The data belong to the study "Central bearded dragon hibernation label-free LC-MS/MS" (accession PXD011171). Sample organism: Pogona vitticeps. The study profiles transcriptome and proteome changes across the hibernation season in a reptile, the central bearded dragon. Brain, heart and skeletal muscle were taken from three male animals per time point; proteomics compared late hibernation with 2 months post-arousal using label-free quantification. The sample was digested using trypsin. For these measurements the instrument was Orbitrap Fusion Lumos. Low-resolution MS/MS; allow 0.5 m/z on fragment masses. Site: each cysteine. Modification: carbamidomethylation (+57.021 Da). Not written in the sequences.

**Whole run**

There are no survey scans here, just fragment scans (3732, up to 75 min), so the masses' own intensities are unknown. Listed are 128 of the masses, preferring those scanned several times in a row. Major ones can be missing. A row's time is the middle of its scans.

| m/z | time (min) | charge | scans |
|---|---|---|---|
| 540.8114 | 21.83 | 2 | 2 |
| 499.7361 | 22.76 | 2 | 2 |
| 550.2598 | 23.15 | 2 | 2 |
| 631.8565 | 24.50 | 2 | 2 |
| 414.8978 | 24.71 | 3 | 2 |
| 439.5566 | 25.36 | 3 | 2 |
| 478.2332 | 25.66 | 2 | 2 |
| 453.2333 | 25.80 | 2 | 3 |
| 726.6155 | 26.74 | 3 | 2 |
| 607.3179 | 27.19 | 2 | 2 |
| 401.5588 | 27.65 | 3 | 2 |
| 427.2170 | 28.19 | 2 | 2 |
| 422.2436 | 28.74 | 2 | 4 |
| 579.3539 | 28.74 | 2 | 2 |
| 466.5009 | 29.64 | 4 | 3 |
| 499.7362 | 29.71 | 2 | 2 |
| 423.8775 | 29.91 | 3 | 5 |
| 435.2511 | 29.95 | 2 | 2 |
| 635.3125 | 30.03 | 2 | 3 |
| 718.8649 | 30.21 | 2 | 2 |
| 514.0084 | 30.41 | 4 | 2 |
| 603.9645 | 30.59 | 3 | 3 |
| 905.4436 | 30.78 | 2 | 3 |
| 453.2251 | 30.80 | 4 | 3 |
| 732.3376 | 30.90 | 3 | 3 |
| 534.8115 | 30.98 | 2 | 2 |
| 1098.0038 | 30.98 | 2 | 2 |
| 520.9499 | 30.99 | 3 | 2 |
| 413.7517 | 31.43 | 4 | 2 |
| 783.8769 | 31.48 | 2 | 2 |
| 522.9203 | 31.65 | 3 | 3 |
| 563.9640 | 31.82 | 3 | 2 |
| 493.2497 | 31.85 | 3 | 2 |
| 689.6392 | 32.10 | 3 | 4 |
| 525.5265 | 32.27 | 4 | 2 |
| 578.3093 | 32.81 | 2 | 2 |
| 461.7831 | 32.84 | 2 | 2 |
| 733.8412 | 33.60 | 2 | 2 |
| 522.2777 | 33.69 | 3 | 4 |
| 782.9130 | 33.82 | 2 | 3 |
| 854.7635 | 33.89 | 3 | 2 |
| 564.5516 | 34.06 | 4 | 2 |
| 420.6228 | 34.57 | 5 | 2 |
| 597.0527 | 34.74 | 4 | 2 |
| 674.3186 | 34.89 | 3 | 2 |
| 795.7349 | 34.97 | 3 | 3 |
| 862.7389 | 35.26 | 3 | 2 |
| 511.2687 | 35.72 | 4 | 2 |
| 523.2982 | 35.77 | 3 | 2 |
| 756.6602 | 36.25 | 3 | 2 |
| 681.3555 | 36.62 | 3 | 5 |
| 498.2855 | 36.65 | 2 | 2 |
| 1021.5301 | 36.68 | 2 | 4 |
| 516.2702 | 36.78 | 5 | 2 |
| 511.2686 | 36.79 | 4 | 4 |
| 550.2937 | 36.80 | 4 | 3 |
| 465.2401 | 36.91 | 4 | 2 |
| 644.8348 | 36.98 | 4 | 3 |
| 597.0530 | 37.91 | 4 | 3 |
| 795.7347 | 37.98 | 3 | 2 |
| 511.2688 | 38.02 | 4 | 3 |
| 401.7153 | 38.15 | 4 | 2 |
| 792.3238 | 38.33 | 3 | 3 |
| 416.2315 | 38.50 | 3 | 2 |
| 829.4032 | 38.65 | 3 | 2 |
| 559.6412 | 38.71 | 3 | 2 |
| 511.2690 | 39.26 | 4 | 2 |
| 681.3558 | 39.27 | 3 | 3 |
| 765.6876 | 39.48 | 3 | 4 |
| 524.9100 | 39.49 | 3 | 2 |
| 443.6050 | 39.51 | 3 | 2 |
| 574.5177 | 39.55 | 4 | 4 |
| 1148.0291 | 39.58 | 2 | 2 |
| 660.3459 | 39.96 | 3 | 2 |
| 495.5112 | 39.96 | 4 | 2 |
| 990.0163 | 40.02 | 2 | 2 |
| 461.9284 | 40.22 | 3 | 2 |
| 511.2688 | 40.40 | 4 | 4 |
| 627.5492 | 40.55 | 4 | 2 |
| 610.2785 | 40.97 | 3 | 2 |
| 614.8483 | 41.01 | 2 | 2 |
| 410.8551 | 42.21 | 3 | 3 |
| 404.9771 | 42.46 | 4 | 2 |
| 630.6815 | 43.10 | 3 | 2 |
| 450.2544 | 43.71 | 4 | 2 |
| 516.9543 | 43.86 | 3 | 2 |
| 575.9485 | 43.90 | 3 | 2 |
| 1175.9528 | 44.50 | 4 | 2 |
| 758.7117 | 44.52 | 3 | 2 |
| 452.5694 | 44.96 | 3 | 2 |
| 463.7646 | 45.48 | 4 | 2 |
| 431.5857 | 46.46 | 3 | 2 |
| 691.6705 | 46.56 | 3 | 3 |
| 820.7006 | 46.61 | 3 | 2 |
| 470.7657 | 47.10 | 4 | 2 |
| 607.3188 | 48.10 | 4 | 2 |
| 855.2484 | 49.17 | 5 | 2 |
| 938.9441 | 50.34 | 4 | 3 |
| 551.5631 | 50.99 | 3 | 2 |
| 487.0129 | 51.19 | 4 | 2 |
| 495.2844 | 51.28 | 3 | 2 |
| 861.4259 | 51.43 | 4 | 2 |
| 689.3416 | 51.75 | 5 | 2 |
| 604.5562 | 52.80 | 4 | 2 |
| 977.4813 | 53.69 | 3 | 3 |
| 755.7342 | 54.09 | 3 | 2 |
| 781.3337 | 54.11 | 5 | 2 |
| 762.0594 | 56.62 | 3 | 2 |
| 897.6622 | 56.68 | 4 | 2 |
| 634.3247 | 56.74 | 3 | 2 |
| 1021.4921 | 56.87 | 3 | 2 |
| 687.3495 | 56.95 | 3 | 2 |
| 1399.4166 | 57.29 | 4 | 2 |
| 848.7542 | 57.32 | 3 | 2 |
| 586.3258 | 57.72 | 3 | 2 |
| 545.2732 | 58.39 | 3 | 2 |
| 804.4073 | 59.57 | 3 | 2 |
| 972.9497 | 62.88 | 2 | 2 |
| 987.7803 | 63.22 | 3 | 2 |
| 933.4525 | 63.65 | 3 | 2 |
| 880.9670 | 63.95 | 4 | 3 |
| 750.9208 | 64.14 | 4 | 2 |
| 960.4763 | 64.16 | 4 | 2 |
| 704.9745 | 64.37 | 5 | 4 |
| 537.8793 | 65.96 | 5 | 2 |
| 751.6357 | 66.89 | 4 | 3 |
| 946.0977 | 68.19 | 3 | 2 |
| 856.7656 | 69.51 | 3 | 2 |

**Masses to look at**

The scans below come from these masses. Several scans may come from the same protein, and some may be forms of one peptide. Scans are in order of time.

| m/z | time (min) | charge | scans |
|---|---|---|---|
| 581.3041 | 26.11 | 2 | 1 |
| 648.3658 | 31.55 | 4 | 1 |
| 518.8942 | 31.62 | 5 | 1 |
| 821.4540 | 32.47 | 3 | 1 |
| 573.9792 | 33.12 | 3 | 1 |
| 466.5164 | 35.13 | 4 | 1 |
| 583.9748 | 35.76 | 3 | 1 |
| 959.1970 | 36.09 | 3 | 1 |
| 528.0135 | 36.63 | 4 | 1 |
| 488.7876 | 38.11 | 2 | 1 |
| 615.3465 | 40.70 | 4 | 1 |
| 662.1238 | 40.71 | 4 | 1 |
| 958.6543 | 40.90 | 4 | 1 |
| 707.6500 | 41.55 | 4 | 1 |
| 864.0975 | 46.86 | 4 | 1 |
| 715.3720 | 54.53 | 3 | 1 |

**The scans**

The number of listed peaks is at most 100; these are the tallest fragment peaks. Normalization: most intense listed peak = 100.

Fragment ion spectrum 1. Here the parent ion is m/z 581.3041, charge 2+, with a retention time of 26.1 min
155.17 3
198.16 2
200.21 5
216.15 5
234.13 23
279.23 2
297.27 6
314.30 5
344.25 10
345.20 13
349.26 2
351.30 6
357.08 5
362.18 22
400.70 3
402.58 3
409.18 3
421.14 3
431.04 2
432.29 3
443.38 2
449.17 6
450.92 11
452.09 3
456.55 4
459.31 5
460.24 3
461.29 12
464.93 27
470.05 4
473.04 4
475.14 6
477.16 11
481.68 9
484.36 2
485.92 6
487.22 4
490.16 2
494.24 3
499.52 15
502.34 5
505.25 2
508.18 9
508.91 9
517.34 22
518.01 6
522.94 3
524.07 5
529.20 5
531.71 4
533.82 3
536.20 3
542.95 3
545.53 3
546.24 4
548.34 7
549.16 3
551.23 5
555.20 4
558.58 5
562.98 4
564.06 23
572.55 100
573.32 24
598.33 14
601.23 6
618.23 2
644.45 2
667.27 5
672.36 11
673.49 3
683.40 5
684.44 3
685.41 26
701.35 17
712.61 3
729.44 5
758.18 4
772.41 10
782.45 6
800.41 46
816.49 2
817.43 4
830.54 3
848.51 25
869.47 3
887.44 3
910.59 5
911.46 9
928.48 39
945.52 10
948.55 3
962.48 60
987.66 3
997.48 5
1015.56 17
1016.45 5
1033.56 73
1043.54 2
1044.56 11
Sequence: KANYSHVQSK
Probability correct: 0.99
Annotation: parent-H2O++ = 572.55, y9 = 1033.56, y8 = 962.48, b7 = 800.41, b8 = 928.48, b8++ = 464.93, y6 = 685.41, y7 = 848.51, y2 = 234.13, y3 = 362.18, y9++ = 517.34, b9 = 1015.56, b6 = 701.35, y5 = 598.33, y3-NH3 = 345.20, y4 = 461.29, b4 = 477.16, a7 = 772.41, y8-NH3 = 945.52, y3-H2O = 344.25, y8++ = 481.68, b8-NH3 = 911.46, b7-H2O = 782.45, b2 = 200.21, b6-H2O = 683.40, b4-H2O = 459.31, y2-H2O = 216.15, b9-H2O = 997.48, b3 = 314.30, b5-H2O = 546.24, b6-H2O M+1 = 684.44

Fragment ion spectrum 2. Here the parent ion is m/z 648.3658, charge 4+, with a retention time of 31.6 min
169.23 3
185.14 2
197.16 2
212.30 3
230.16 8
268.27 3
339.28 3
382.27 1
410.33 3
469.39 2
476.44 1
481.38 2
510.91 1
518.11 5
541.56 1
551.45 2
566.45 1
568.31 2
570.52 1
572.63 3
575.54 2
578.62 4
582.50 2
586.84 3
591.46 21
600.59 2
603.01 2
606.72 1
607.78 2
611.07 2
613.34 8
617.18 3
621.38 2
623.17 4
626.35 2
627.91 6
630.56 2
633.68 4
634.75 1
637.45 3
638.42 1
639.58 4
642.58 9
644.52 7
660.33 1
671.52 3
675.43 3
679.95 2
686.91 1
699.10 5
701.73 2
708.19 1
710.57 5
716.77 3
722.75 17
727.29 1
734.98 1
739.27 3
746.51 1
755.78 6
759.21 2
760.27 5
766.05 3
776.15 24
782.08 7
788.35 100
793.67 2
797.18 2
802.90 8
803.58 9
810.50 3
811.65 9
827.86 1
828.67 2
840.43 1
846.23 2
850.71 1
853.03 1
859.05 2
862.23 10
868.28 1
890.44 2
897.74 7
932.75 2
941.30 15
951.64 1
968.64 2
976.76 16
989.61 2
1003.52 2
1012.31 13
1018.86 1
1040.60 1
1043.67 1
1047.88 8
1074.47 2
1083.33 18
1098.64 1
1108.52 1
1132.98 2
Sequence: TKPVAAAASATAPAKRPASATPGQNKK
Probability correct: 0.99
Annotation: y15++ = 776.15, y23++ = 1083.33, y23+++ = 722.75, y20++ = 976.76, y19++ = 941.30, y21++ = 1012.31, y17++ = 862.23, y16++ = 811.65, b2 = 230.16, y18++ = 897.74, b8 = 710.57, y6 = 671.52, b7-H2O = 621.38, b6 = 568.31

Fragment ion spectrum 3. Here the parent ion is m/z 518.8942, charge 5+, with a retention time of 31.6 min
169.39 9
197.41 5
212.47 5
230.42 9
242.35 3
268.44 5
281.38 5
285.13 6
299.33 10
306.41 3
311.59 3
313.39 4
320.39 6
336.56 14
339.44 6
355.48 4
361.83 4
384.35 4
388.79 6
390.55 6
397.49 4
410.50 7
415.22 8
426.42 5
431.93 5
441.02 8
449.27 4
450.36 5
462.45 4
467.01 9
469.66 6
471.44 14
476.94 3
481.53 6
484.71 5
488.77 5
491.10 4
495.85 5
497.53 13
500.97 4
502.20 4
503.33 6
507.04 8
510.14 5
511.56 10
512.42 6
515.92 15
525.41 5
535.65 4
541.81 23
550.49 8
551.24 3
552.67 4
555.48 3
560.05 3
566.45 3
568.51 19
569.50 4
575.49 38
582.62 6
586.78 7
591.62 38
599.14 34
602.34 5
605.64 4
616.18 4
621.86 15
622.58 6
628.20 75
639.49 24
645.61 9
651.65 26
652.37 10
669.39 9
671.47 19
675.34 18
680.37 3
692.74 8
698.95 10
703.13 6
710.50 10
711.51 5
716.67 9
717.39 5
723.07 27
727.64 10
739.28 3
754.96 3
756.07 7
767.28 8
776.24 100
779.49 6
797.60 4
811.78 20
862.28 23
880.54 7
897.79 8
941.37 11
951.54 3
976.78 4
The same neutral mass as scan 2, in a different charge state and at about the same time. Recurring here: scan 2's b2, b6, b8, y6, y15++, y16++, y17++ and y19++.
Sequence: TKPVAAAASATAPAKRPASATPGQNKK
Probability correct: 0.99
Annotation: y15++ = 776.24, y17+++ = 575.49, y18+++ = 599.14, y20+++ = 651.65, b7 = 639.49, y17++ = 862.28, y16+++ = 541.81, y16++ = 811.78, y6 = 671.47, b6 = 568.51, y21+++ = 675.34, y6++ = 336.56, b5 = 497.53, y19++ = 941.37, y22+++ = 698.95, a3 = 299.33, y14++ = 727.64, b8 = 710.50, b2 = 230.42, b6-H2O = 550.49, b8 M+1 = 711.51, b4 = 426.42, b9 = 797.60

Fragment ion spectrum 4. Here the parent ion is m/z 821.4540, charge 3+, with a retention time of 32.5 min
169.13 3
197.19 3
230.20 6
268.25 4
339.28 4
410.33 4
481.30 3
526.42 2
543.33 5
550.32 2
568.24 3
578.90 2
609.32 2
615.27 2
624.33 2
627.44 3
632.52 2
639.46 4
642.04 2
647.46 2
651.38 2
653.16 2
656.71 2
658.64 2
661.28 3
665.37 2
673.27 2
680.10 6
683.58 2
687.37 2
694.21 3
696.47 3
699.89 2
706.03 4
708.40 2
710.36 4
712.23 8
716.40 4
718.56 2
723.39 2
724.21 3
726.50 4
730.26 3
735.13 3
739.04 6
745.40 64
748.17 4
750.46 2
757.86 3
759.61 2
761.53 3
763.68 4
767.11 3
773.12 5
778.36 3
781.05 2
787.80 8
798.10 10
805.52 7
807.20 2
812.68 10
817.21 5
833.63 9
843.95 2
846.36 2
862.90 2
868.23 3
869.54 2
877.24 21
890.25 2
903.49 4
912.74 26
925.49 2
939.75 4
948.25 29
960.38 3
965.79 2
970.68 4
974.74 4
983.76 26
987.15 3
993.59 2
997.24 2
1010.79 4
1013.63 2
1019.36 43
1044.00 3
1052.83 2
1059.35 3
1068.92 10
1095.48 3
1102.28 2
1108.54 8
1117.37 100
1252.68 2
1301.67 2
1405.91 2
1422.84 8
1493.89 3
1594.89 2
Against scan 2, this peptide measures about 128.09 Da lighter. Shared peaks include that scan's b2, b6 and b8. Moved by the same mass, divided by the ion's charge: scan 2's y6 to 543.33 (y5 here), y17++ to 798.10 (y16++ here), y18++ to 833.63 (y17++ here), y19++ to 877.24 (y18++ here), y20++ to 912.74 (y19++ here).
Sequence: TKPVAAAASATAPAKRPASATPGQNK
Probability correct: 0.99
Annotation: y24++ = 1117.37, y24+++ = 745.40, y22++ = 1019.36, y20++ = 948.25, y19++ = 912.74, y21++ = 983.76, y18++ = 877.24, y23++ = 1068.92, y16++ = 798.10, y17++ = 833.63, y14 = 1422.84, b2 = 230.20, y5 = 543.33, y10 = 970.68, b7 = 639.46, b8 = 710.36, b6 = 568.24, y15 = 1493.89, y16 = 1594.89

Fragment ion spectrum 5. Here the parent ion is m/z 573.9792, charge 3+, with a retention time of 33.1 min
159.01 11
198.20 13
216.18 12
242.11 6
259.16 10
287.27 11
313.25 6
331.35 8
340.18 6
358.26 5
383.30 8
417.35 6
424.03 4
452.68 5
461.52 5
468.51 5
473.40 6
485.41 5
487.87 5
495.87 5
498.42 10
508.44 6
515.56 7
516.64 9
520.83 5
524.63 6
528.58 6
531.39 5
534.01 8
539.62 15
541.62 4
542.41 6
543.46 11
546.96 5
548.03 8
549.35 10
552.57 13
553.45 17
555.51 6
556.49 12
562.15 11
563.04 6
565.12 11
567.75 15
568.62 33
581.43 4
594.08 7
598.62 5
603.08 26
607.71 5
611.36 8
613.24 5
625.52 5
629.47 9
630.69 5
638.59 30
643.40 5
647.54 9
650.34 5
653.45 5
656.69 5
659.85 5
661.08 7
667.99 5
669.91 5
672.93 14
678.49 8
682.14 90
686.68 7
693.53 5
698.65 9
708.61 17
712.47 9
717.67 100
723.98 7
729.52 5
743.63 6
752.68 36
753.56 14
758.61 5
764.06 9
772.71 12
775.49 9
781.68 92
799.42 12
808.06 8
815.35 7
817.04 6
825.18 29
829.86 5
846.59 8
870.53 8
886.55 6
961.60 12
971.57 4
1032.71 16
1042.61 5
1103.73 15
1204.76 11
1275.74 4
Sequence: ASGAASATAADAKKTSALK
Probability correct: 0.99
Annotation: y15++ = 717.67, y17++ = 781.68, y14++ = 682.14, y16++ = 752.68, y13++ = 638.59, y18++ = 825.18, y12++ = 603.08, y15-H2O++ = 708.61, y10 = 1032.71, y11 = 1103.73, y14-H2O++ = 672.93, y11++ = 552.57, b3-H2O = 198.20, y9 = 961.60, b3 = 216.18, y17-H2O++ = 772.71, y11-H2O++ = 543.46, b2 = 159.01, y12 = 1204.76, b4 = 287.27, b7-H2O = 498.42, y7 = 775.49, y6 = 647.54, y6-H2O or y13-H2O++ = 629.47, y8 = 846.59, y3 = 331.35, y3-H2O = 313.25, b5 = 358.26, y13 = 1275.74

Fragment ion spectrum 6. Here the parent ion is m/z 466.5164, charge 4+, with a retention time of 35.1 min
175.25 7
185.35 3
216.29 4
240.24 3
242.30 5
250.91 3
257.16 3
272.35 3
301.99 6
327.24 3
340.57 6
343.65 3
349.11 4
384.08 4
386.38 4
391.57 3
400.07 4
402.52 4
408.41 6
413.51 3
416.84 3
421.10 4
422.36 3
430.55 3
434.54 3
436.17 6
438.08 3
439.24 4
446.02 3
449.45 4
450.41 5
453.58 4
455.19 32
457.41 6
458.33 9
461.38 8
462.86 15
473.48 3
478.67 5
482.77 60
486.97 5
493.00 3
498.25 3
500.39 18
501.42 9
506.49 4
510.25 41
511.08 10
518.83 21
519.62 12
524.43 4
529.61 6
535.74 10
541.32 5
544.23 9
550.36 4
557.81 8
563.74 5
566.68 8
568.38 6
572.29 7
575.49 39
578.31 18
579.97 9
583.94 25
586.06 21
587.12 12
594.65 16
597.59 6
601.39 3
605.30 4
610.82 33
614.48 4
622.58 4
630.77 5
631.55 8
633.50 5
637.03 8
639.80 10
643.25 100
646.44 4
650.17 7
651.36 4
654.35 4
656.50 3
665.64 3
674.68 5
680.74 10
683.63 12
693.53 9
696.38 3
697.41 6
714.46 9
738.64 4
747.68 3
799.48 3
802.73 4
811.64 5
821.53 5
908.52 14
Sequence: RLMLEKHIQLM[Oxidation]HGIK
Probability correct: 0.85
Also possible: other (confidence 0.15)
Annotation: b5 = 643.25, b9++ = 575.49, y10++ = 610.82, b7++ = 455.19, b7 = 908.52, y6 = 714.46, y5 = 601.39

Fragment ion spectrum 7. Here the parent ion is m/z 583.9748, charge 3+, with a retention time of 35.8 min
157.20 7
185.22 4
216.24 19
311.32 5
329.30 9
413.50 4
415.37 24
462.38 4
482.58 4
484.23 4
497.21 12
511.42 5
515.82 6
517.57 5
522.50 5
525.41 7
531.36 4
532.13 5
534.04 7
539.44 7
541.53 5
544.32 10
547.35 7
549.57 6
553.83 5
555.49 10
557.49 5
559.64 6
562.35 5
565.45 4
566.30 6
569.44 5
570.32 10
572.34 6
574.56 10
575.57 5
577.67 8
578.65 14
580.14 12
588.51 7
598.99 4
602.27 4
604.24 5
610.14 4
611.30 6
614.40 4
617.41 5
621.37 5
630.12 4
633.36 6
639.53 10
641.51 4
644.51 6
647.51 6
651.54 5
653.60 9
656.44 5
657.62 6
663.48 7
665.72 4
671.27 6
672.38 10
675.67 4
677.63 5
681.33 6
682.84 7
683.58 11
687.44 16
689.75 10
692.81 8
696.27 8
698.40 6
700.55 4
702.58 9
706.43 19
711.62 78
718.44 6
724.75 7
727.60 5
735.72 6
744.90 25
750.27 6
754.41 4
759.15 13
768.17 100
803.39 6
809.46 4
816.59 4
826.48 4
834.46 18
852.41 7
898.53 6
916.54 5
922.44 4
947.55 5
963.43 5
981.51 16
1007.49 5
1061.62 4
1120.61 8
Sequence: SKIGSTDNIKYQPGGGK
Probability correct: 0.99
Annotation: y15++ = 768.17, y14++ = 711.62, y5 = 415.37, b2 = 216.24, y7 = 706.43, y8 = 834.46, y15-H2O++ = 759.15, y11-H2O++ = 580.14, b7-NH3 = 672.38, b6 = 574.56, y12++ = 639.53, y14-H2O++ = 702.58, b3 = 329.30, y6-H2O = 525.41, b8 = 803.39, b9 = 916.54, b3-H2O = 311.32, y9 = 947.55, y10 = 1061.62, y10++ = 531.36

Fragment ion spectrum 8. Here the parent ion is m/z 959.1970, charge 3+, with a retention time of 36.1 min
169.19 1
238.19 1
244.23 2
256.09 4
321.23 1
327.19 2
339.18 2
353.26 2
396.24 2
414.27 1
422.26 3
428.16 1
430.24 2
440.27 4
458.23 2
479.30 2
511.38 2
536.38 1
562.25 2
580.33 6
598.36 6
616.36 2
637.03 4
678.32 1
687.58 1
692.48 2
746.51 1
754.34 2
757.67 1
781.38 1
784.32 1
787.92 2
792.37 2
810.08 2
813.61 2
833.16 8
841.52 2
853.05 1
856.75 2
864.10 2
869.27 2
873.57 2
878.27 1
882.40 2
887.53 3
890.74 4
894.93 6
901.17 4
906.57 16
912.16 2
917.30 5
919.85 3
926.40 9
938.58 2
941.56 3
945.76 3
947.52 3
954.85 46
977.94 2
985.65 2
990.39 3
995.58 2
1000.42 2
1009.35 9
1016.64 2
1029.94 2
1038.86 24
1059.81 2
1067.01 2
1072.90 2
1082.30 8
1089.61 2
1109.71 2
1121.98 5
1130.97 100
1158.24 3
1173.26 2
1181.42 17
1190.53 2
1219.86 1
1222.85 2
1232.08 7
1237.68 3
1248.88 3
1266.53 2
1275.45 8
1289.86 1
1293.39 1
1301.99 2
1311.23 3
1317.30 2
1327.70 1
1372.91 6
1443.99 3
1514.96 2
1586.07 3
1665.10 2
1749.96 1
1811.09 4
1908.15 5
Sequence: SAPASTTPSPAPPGAAAAPASRPKPKPAVPK
Probability correct: 0.90
Also possible: SAPASTTPSPAPPGAAAAPASRPKPKAPVPK (confidence 0.10)
The peaks leave doubt about the order of one residue pair.
Annotation for the leading candidate: y24++ = 1130.97, y20++ = 954.85, y22++ = 1038.86, y25++ = 1181.42, y23++ = 1082.30, y27++ = 1275.45, y13 = 1372.91, y20 = 1908.15, b3 = 256.09, y19 = 1811.09, y28++ = 1311.23, y20-H2O++ = 945.76, y21++ = 990.39, y16 = 1586.07, y14 = 1443.99, y5 = 511.38, y15 = 1514.96

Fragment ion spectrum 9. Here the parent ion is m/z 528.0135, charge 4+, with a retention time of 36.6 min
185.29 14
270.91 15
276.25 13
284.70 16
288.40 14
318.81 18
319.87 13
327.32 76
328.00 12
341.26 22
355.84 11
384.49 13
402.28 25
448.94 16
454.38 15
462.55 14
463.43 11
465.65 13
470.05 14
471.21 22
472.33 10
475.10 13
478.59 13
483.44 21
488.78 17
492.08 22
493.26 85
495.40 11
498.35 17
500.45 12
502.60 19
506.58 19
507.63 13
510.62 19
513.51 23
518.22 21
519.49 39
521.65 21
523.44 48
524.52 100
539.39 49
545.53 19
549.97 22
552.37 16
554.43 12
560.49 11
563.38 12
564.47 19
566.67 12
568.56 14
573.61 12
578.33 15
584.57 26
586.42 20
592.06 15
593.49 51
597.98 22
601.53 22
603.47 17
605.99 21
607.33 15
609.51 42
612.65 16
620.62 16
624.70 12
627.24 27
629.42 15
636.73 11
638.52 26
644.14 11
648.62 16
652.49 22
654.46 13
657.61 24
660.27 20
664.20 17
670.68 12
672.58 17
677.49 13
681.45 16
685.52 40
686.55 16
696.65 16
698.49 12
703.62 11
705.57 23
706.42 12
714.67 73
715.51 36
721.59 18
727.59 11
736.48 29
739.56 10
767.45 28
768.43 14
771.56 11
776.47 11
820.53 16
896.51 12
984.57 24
Sequence: KREGPIGGESDSEEVHNIR
Probability correct: 0.99
Annotation: b15+++ = 524.52, y13++ = 714.67, y10++ = 593.49, y4 = 539.39, b14++ = 736.48, y6 = 767.45, y5 = 638.52, y3 = 402.28, b4 = 471.21, y9++ = 549.97, b10++ = 506.58, b6 = 681.45, b12++ = 607.33, y6 M+1 = 768.43, y2 = 288.40, y7 = 896.51, y14++ = 771.56

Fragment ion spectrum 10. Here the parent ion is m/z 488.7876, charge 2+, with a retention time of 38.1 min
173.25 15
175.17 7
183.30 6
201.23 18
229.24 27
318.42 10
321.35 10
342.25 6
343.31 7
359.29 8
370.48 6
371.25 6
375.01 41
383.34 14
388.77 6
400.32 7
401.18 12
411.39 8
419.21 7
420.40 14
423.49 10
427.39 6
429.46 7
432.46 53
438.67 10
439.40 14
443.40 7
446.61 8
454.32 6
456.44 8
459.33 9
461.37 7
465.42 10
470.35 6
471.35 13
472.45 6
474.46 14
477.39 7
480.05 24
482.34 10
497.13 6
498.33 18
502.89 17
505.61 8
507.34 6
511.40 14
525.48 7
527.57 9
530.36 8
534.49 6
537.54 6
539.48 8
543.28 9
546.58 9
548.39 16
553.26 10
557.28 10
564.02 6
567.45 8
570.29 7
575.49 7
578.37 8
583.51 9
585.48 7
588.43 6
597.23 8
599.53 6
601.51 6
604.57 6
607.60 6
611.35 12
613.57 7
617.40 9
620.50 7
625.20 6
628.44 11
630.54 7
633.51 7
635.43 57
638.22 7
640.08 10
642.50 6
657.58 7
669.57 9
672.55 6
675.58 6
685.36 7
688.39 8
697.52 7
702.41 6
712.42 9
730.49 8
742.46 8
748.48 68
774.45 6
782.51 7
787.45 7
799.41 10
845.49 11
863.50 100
Sequence: IDLSKVSSK
Probability correct: 0.99
Annotation: y8 = 863.50, y7 = 748.48, y6 = 635.43, y8++ = 432.46, y7++ = 375.01, b2 = 229.24, parent-H2O++ = 480.05, a2 = 201.23, y5 = 548.39, y4 = 420.40, y8-H2O = 845.49, b5 = 557.28, y6++ = 318.42, y3 = 321.35, y6-H2O = 617.40, y7-H2O = 730.49, y5-H2O = 530.36, b3 = 342.25

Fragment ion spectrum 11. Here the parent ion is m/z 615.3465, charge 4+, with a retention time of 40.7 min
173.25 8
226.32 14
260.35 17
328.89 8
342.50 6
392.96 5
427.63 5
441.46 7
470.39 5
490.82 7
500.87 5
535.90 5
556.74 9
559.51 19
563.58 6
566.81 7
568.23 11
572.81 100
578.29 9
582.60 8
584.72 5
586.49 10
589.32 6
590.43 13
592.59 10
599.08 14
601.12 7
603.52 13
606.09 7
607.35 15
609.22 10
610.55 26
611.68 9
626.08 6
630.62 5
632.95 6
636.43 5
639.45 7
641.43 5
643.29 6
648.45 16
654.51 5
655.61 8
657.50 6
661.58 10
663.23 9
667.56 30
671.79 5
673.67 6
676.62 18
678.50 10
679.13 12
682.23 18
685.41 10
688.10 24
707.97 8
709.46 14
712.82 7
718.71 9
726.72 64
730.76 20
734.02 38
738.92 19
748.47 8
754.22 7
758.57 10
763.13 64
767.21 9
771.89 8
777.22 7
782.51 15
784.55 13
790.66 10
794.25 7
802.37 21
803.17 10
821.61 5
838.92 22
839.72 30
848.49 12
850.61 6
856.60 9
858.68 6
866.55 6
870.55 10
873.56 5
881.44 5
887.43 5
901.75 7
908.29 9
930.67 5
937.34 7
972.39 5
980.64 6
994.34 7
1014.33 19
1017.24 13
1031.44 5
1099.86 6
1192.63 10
Sequence: TAPKTSPVPKPSRPPTSVSAPDLK
Probability correct: 0.99
Annotation: y14++ = 726.72, b22+++ = 734.02, y20+++ = 688.10, y16++ = 838.92, y21+++ = 730.76, y2 = 260.35, b8 = 782.51, b6 = 586.49, y15++ = 790.66, b17-H2O++ = 856.60, b15++ or b23+++ = 771.89, b2 = 173.25, b20++ = 994.34, y18++ = 937.34, y19++ = 980.64

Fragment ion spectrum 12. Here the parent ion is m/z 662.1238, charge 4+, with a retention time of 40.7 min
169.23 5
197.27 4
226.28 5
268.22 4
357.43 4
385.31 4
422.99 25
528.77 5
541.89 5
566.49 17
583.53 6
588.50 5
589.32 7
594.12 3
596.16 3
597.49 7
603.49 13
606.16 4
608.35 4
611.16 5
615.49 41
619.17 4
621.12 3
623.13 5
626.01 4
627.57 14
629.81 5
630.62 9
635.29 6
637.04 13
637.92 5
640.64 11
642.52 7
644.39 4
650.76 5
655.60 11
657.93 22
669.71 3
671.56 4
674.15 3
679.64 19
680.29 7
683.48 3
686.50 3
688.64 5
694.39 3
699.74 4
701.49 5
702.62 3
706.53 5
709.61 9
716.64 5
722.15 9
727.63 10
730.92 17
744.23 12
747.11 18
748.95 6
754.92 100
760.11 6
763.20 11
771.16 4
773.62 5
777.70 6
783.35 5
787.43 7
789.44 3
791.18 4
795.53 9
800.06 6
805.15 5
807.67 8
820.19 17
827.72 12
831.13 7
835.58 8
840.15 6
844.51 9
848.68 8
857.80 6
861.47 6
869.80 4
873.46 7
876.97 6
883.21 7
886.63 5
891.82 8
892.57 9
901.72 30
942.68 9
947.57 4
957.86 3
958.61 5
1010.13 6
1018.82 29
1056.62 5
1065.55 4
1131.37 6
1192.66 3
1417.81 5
Sequence: TSPVPKPSRPPTSVSAPDLKNVRSK
Probability correct: 0.99
Annotation: y21+++ = 754.92, b18++ = 901.72, y19++ = 1018.82, y7++ = 422.99, y19+++ = 679.64, y23+++ = 820.19, y5 = 603.49, b16++ = 795.53, b18-H2O++ = 892.57, y7 = 844.51, y20+++ = 722.15, y8-NH3 = 942.68, y15++ = 800.06, b15++ = 760.11, y21++ = 1131.37, y9 = 1056.62, b3-H2O = 268.22, b4 = 385.31

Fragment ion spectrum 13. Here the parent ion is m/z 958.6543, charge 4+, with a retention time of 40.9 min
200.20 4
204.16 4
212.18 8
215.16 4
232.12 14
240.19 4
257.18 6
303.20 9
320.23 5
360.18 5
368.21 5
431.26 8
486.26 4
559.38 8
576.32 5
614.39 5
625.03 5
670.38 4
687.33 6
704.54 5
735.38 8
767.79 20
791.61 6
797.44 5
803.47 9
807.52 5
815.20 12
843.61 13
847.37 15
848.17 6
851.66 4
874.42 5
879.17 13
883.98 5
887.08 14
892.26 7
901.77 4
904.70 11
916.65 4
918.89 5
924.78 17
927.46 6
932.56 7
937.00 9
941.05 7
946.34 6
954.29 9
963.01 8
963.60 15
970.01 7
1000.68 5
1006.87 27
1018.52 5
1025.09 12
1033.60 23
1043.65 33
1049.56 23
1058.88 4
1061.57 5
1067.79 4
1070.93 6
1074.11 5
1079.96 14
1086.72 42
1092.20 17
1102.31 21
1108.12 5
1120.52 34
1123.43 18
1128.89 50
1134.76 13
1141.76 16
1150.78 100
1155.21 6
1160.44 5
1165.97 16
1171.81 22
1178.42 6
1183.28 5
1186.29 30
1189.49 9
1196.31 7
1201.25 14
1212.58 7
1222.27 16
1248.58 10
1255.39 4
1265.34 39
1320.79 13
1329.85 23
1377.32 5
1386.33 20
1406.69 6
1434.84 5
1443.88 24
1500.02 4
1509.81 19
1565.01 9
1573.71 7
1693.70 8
Sequence: ACAQQQQMDLESAAPHQEDTGESAKSTEARPDDDD
Probability correct: 0.99
Annotation: y21++ = 1150.78, y24++ = 1265.34, y10 or b20++ = 1120.52, y22++ = 1186.29, y27++ = 1443.88, y19++ or y9 = 1033.60, y29+++ = 1049.56, y25++ = 1329.85, y20++ or y10-H2O = 1102.31, y26++ = 1386.33, y26+++ = 924.78, y16++ = 847.37, b2 = 232.12, y33+++ = 1201.25, y25+++ = 887.08, y25-H2O++ = 1320.79, y31+++ = 1134.76, b7 = 815.20, y17++ or b25+++ = 904.70, y11 = 1248.58, b3 = 303.20, y7 = 803.47, parent-H2O++++ = 954.29, y27+++ = 963.01, y16 = 1693.70, b4 = 431.26, b5 = 559.38, b6 = 687.33, y13 = 1406.69, b8 = 946.34, y5 = 576.32, b16++ = 883.98, a2 = 204.16

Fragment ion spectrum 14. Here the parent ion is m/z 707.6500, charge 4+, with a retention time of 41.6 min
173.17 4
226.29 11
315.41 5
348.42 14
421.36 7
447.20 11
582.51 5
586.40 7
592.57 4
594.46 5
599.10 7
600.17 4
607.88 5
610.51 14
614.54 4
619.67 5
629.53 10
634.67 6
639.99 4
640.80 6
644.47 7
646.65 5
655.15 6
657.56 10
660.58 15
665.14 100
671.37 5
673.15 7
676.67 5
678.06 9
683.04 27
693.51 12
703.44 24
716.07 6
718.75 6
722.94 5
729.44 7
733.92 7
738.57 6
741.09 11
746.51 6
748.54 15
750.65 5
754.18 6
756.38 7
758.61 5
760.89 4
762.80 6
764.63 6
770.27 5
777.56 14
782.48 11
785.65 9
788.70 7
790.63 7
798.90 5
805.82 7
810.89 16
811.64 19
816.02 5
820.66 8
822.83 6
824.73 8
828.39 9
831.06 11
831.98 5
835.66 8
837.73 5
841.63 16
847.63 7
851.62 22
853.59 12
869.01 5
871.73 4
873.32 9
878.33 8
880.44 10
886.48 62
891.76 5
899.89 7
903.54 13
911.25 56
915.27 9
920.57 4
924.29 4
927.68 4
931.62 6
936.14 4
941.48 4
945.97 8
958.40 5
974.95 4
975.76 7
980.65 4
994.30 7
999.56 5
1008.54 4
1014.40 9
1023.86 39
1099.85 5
Relative to scan 11, this peptide measures about 369.21 Da heavier. Recurring here: scan 11's b2, b6 and b8. Moved by the same mass, divided by the ion's charge: that scan's y2 to 629.53 (y5 here), y14++ to 911.25 (y17++ here), y16++ to 1023.86 (y19++ here).
Sequence: TAPKTSPVPKPSRPPTSVSAPDLKNVR
Probability correct: 0.99
Annotation: y17++ = 911.25, y19++ = 1023.86, y19+++ = 683.04, parent-H2O++++ = 703.44, a9 = 851.62, y7 = 841.63, b18+++ = 610.51, y16-H2O++ or y24+++ = 853.59, b8 = 782.48, y14++ = 741.09, y5 = 629.53, b18++ = 915.27, b6 = 586.40, y9 = 999.56, b2 = 173.17

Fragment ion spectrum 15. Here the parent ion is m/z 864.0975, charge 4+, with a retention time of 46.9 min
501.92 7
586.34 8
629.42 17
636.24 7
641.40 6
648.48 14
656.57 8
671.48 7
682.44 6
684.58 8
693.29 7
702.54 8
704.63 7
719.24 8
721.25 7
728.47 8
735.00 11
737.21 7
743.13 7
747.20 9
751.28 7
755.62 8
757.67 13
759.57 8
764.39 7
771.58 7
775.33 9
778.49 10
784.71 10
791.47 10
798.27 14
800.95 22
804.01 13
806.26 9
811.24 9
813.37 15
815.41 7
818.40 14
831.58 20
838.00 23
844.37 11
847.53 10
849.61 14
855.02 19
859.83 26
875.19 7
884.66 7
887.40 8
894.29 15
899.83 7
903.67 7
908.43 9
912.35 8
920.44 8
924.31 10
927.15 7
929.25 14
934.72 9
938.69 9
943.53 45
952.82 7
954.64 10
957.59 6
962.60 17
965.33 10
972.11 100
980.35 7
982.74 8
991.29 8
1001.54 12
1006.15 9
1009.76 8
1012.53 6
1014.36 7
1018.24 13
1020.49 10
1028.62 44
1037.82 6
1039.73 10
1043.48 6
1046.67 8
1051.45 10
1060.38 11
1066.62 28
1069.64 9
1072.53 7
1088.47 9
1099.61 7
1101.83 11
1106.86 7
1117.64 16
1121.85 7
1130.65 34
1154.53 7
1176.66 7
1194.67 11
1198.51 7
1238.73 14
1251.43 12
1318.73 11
Sequence: CVNGQCVCSEGFLGPDCGEVRCPNDCHNR
Probability correct: 0.99
Annotation: y16++ = 972.11, y15++ = 943.53, y17++ = 1028.62, y19++ = 1130.65, parent-H2O++++ = 859.83, y21++ = 1238.73, y6-NH3 = 798.27, b7 = 818.40, b11 = 1251.43, y22++ = 1318.73, b6 = 719.24, y4 = 586.34, y7 = 912.35, y8 = 1072.53, y6 = 815.41

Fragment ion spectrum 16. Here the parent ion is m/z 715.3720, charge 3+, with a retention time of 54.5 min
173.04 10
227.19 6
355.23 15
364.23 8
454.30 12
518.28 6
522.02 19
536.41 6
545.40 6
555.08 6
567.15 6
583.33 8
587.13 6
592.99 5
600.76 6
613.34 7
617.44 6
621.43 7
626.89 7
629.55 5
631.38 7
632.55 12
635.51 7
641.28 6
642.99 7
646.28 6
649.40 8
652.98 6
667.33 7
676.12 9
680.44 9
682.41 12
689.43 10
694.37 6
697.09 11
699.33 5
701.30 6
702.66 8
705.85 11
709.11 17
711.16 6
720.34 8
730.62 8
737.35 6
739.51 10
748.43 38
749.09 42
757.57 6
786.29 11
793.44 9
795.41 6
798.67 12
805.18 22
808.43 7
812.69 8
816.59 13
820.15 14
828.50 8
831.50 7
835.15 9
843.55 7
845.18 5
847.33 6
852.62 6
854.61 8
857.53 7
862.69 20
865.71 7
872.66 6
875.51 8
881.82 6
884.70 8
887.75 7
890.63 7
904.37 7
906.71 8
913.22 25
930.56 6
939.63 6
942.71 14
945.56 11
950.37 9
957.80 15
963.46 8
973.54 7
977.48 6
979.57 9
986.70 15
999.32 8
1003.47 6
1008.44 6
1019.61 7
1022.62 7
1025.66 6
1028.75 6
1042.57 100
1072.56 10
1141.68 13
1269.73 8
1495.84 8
Sequence: TAFTDLPEQVPEAISNQKR
Probability correct: 0.99
Annotation: y9 = 1042.57, y13++ = 748.43, y16++ = 913.22, y14++ = 805.18, y15++ = 862.69, y9++ = 522.02, y17++ = 986.70, y10 = 1141.68, y7 = 816.59, y5 = 632.55, y8 = 945.56, y13-H2O++ = 739.51, b2 = 173.04, b8 = 875.51, y13 = 1495.84, b6 = 649.40, y11 = 1269.73, b6-H2O = 631.38, y11++ = 635.51, b5 = 536.41, b5-H2O = 518.28, b9 = 1003.47, y4 = 545.40

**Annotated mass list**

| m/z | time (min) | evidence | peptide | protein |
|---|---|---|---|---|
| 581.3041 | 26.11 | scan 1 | KANYSHVQSK | Microtubule-associated protein (A0ABM5GMG3) |
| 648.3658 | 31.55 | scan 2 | TKPVAAAASATAPAKRPASATPGQNKK | Microtubule-associated protein (A0ABM5GMG3) |
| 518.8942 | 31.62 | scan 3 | TKPVAAAASATAPAKRPASATPGQNKK | Microtubule-associated protein (A0ABM5GMG3) |
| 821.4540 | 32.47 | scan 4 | TKPVAAAASATAPAKRPASATPGQNK | Microtubule-associated protein (A0ABM5GMG3) |
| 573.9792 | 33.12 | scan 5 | ASGAASATAADAKKTSALK | Microtubule-associated protein (A0ABM5GMG3) |
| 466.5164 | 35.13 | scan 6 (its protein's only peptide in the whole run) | RLMLEKHIQLM[Oxidation]HGIK | ZNF532 (rests on one peptide) |
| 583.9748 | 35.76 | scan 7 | SKIGSTDNIKYQPGGGK | Microtubule-associated protein (A0ABM5GMG3) |
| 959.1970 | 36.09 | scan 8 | SAPASTTPSPAPPGAAAAPASRPKPKPAVPK | Microtubule-associated protein (A0ABM5GMG3) |
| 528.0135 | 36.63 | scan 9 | KREGPIGGESDSEEVHNIR | Microtubule cross-linking factor 3 isoform X1 (A0ABM5FTH0) |
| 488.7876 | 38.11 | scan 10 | IDLSKVSSK | Microtubule-associated protein (A0ABM5GMG3) |
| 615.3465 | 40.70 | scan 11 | TAPKTSPVPKPSRPPTSVSAPDLK | Microtubule-associated protein (A0ABM5GMG3) |
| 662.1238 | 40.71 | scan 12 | TSPVPKPSRPPTSVSAPDLKNVRSK | Microtubule-associated protein (A0ABM5GMG3) |
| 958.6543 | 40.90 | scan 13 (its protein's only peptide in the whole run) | ACAQQQQMDLESAAPHQEDTGESAKSTEARPDDDD | LBHD2 (rests on one peptide) |
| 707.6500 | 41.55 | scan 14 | TAPKTSPVPKPSRPPTSVSAPDLKNVR | Microtubule-associated protein (A0ABM5GMG3) |
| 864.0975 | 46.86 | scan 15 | CVNGQCVCSEGFLGPDCGEVRCPNDCHNR | TNC |
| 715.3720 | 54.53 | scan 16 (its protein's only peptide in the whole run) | TAFTDLPEQVPEAISNQKR | SNTB1 (rests on one peptide) |

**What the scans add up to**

- Scans 1, 2, 3, 4, 5, 7, 8, 10, 11, 12 and 14: 10 peptides of Microtubule-associated protein (LOC110082539, A0ABM5GMG3). These scans cover residues 2074-2100, 2223-2316, 2363-2372 and 2395-2403 of its 2508 residues.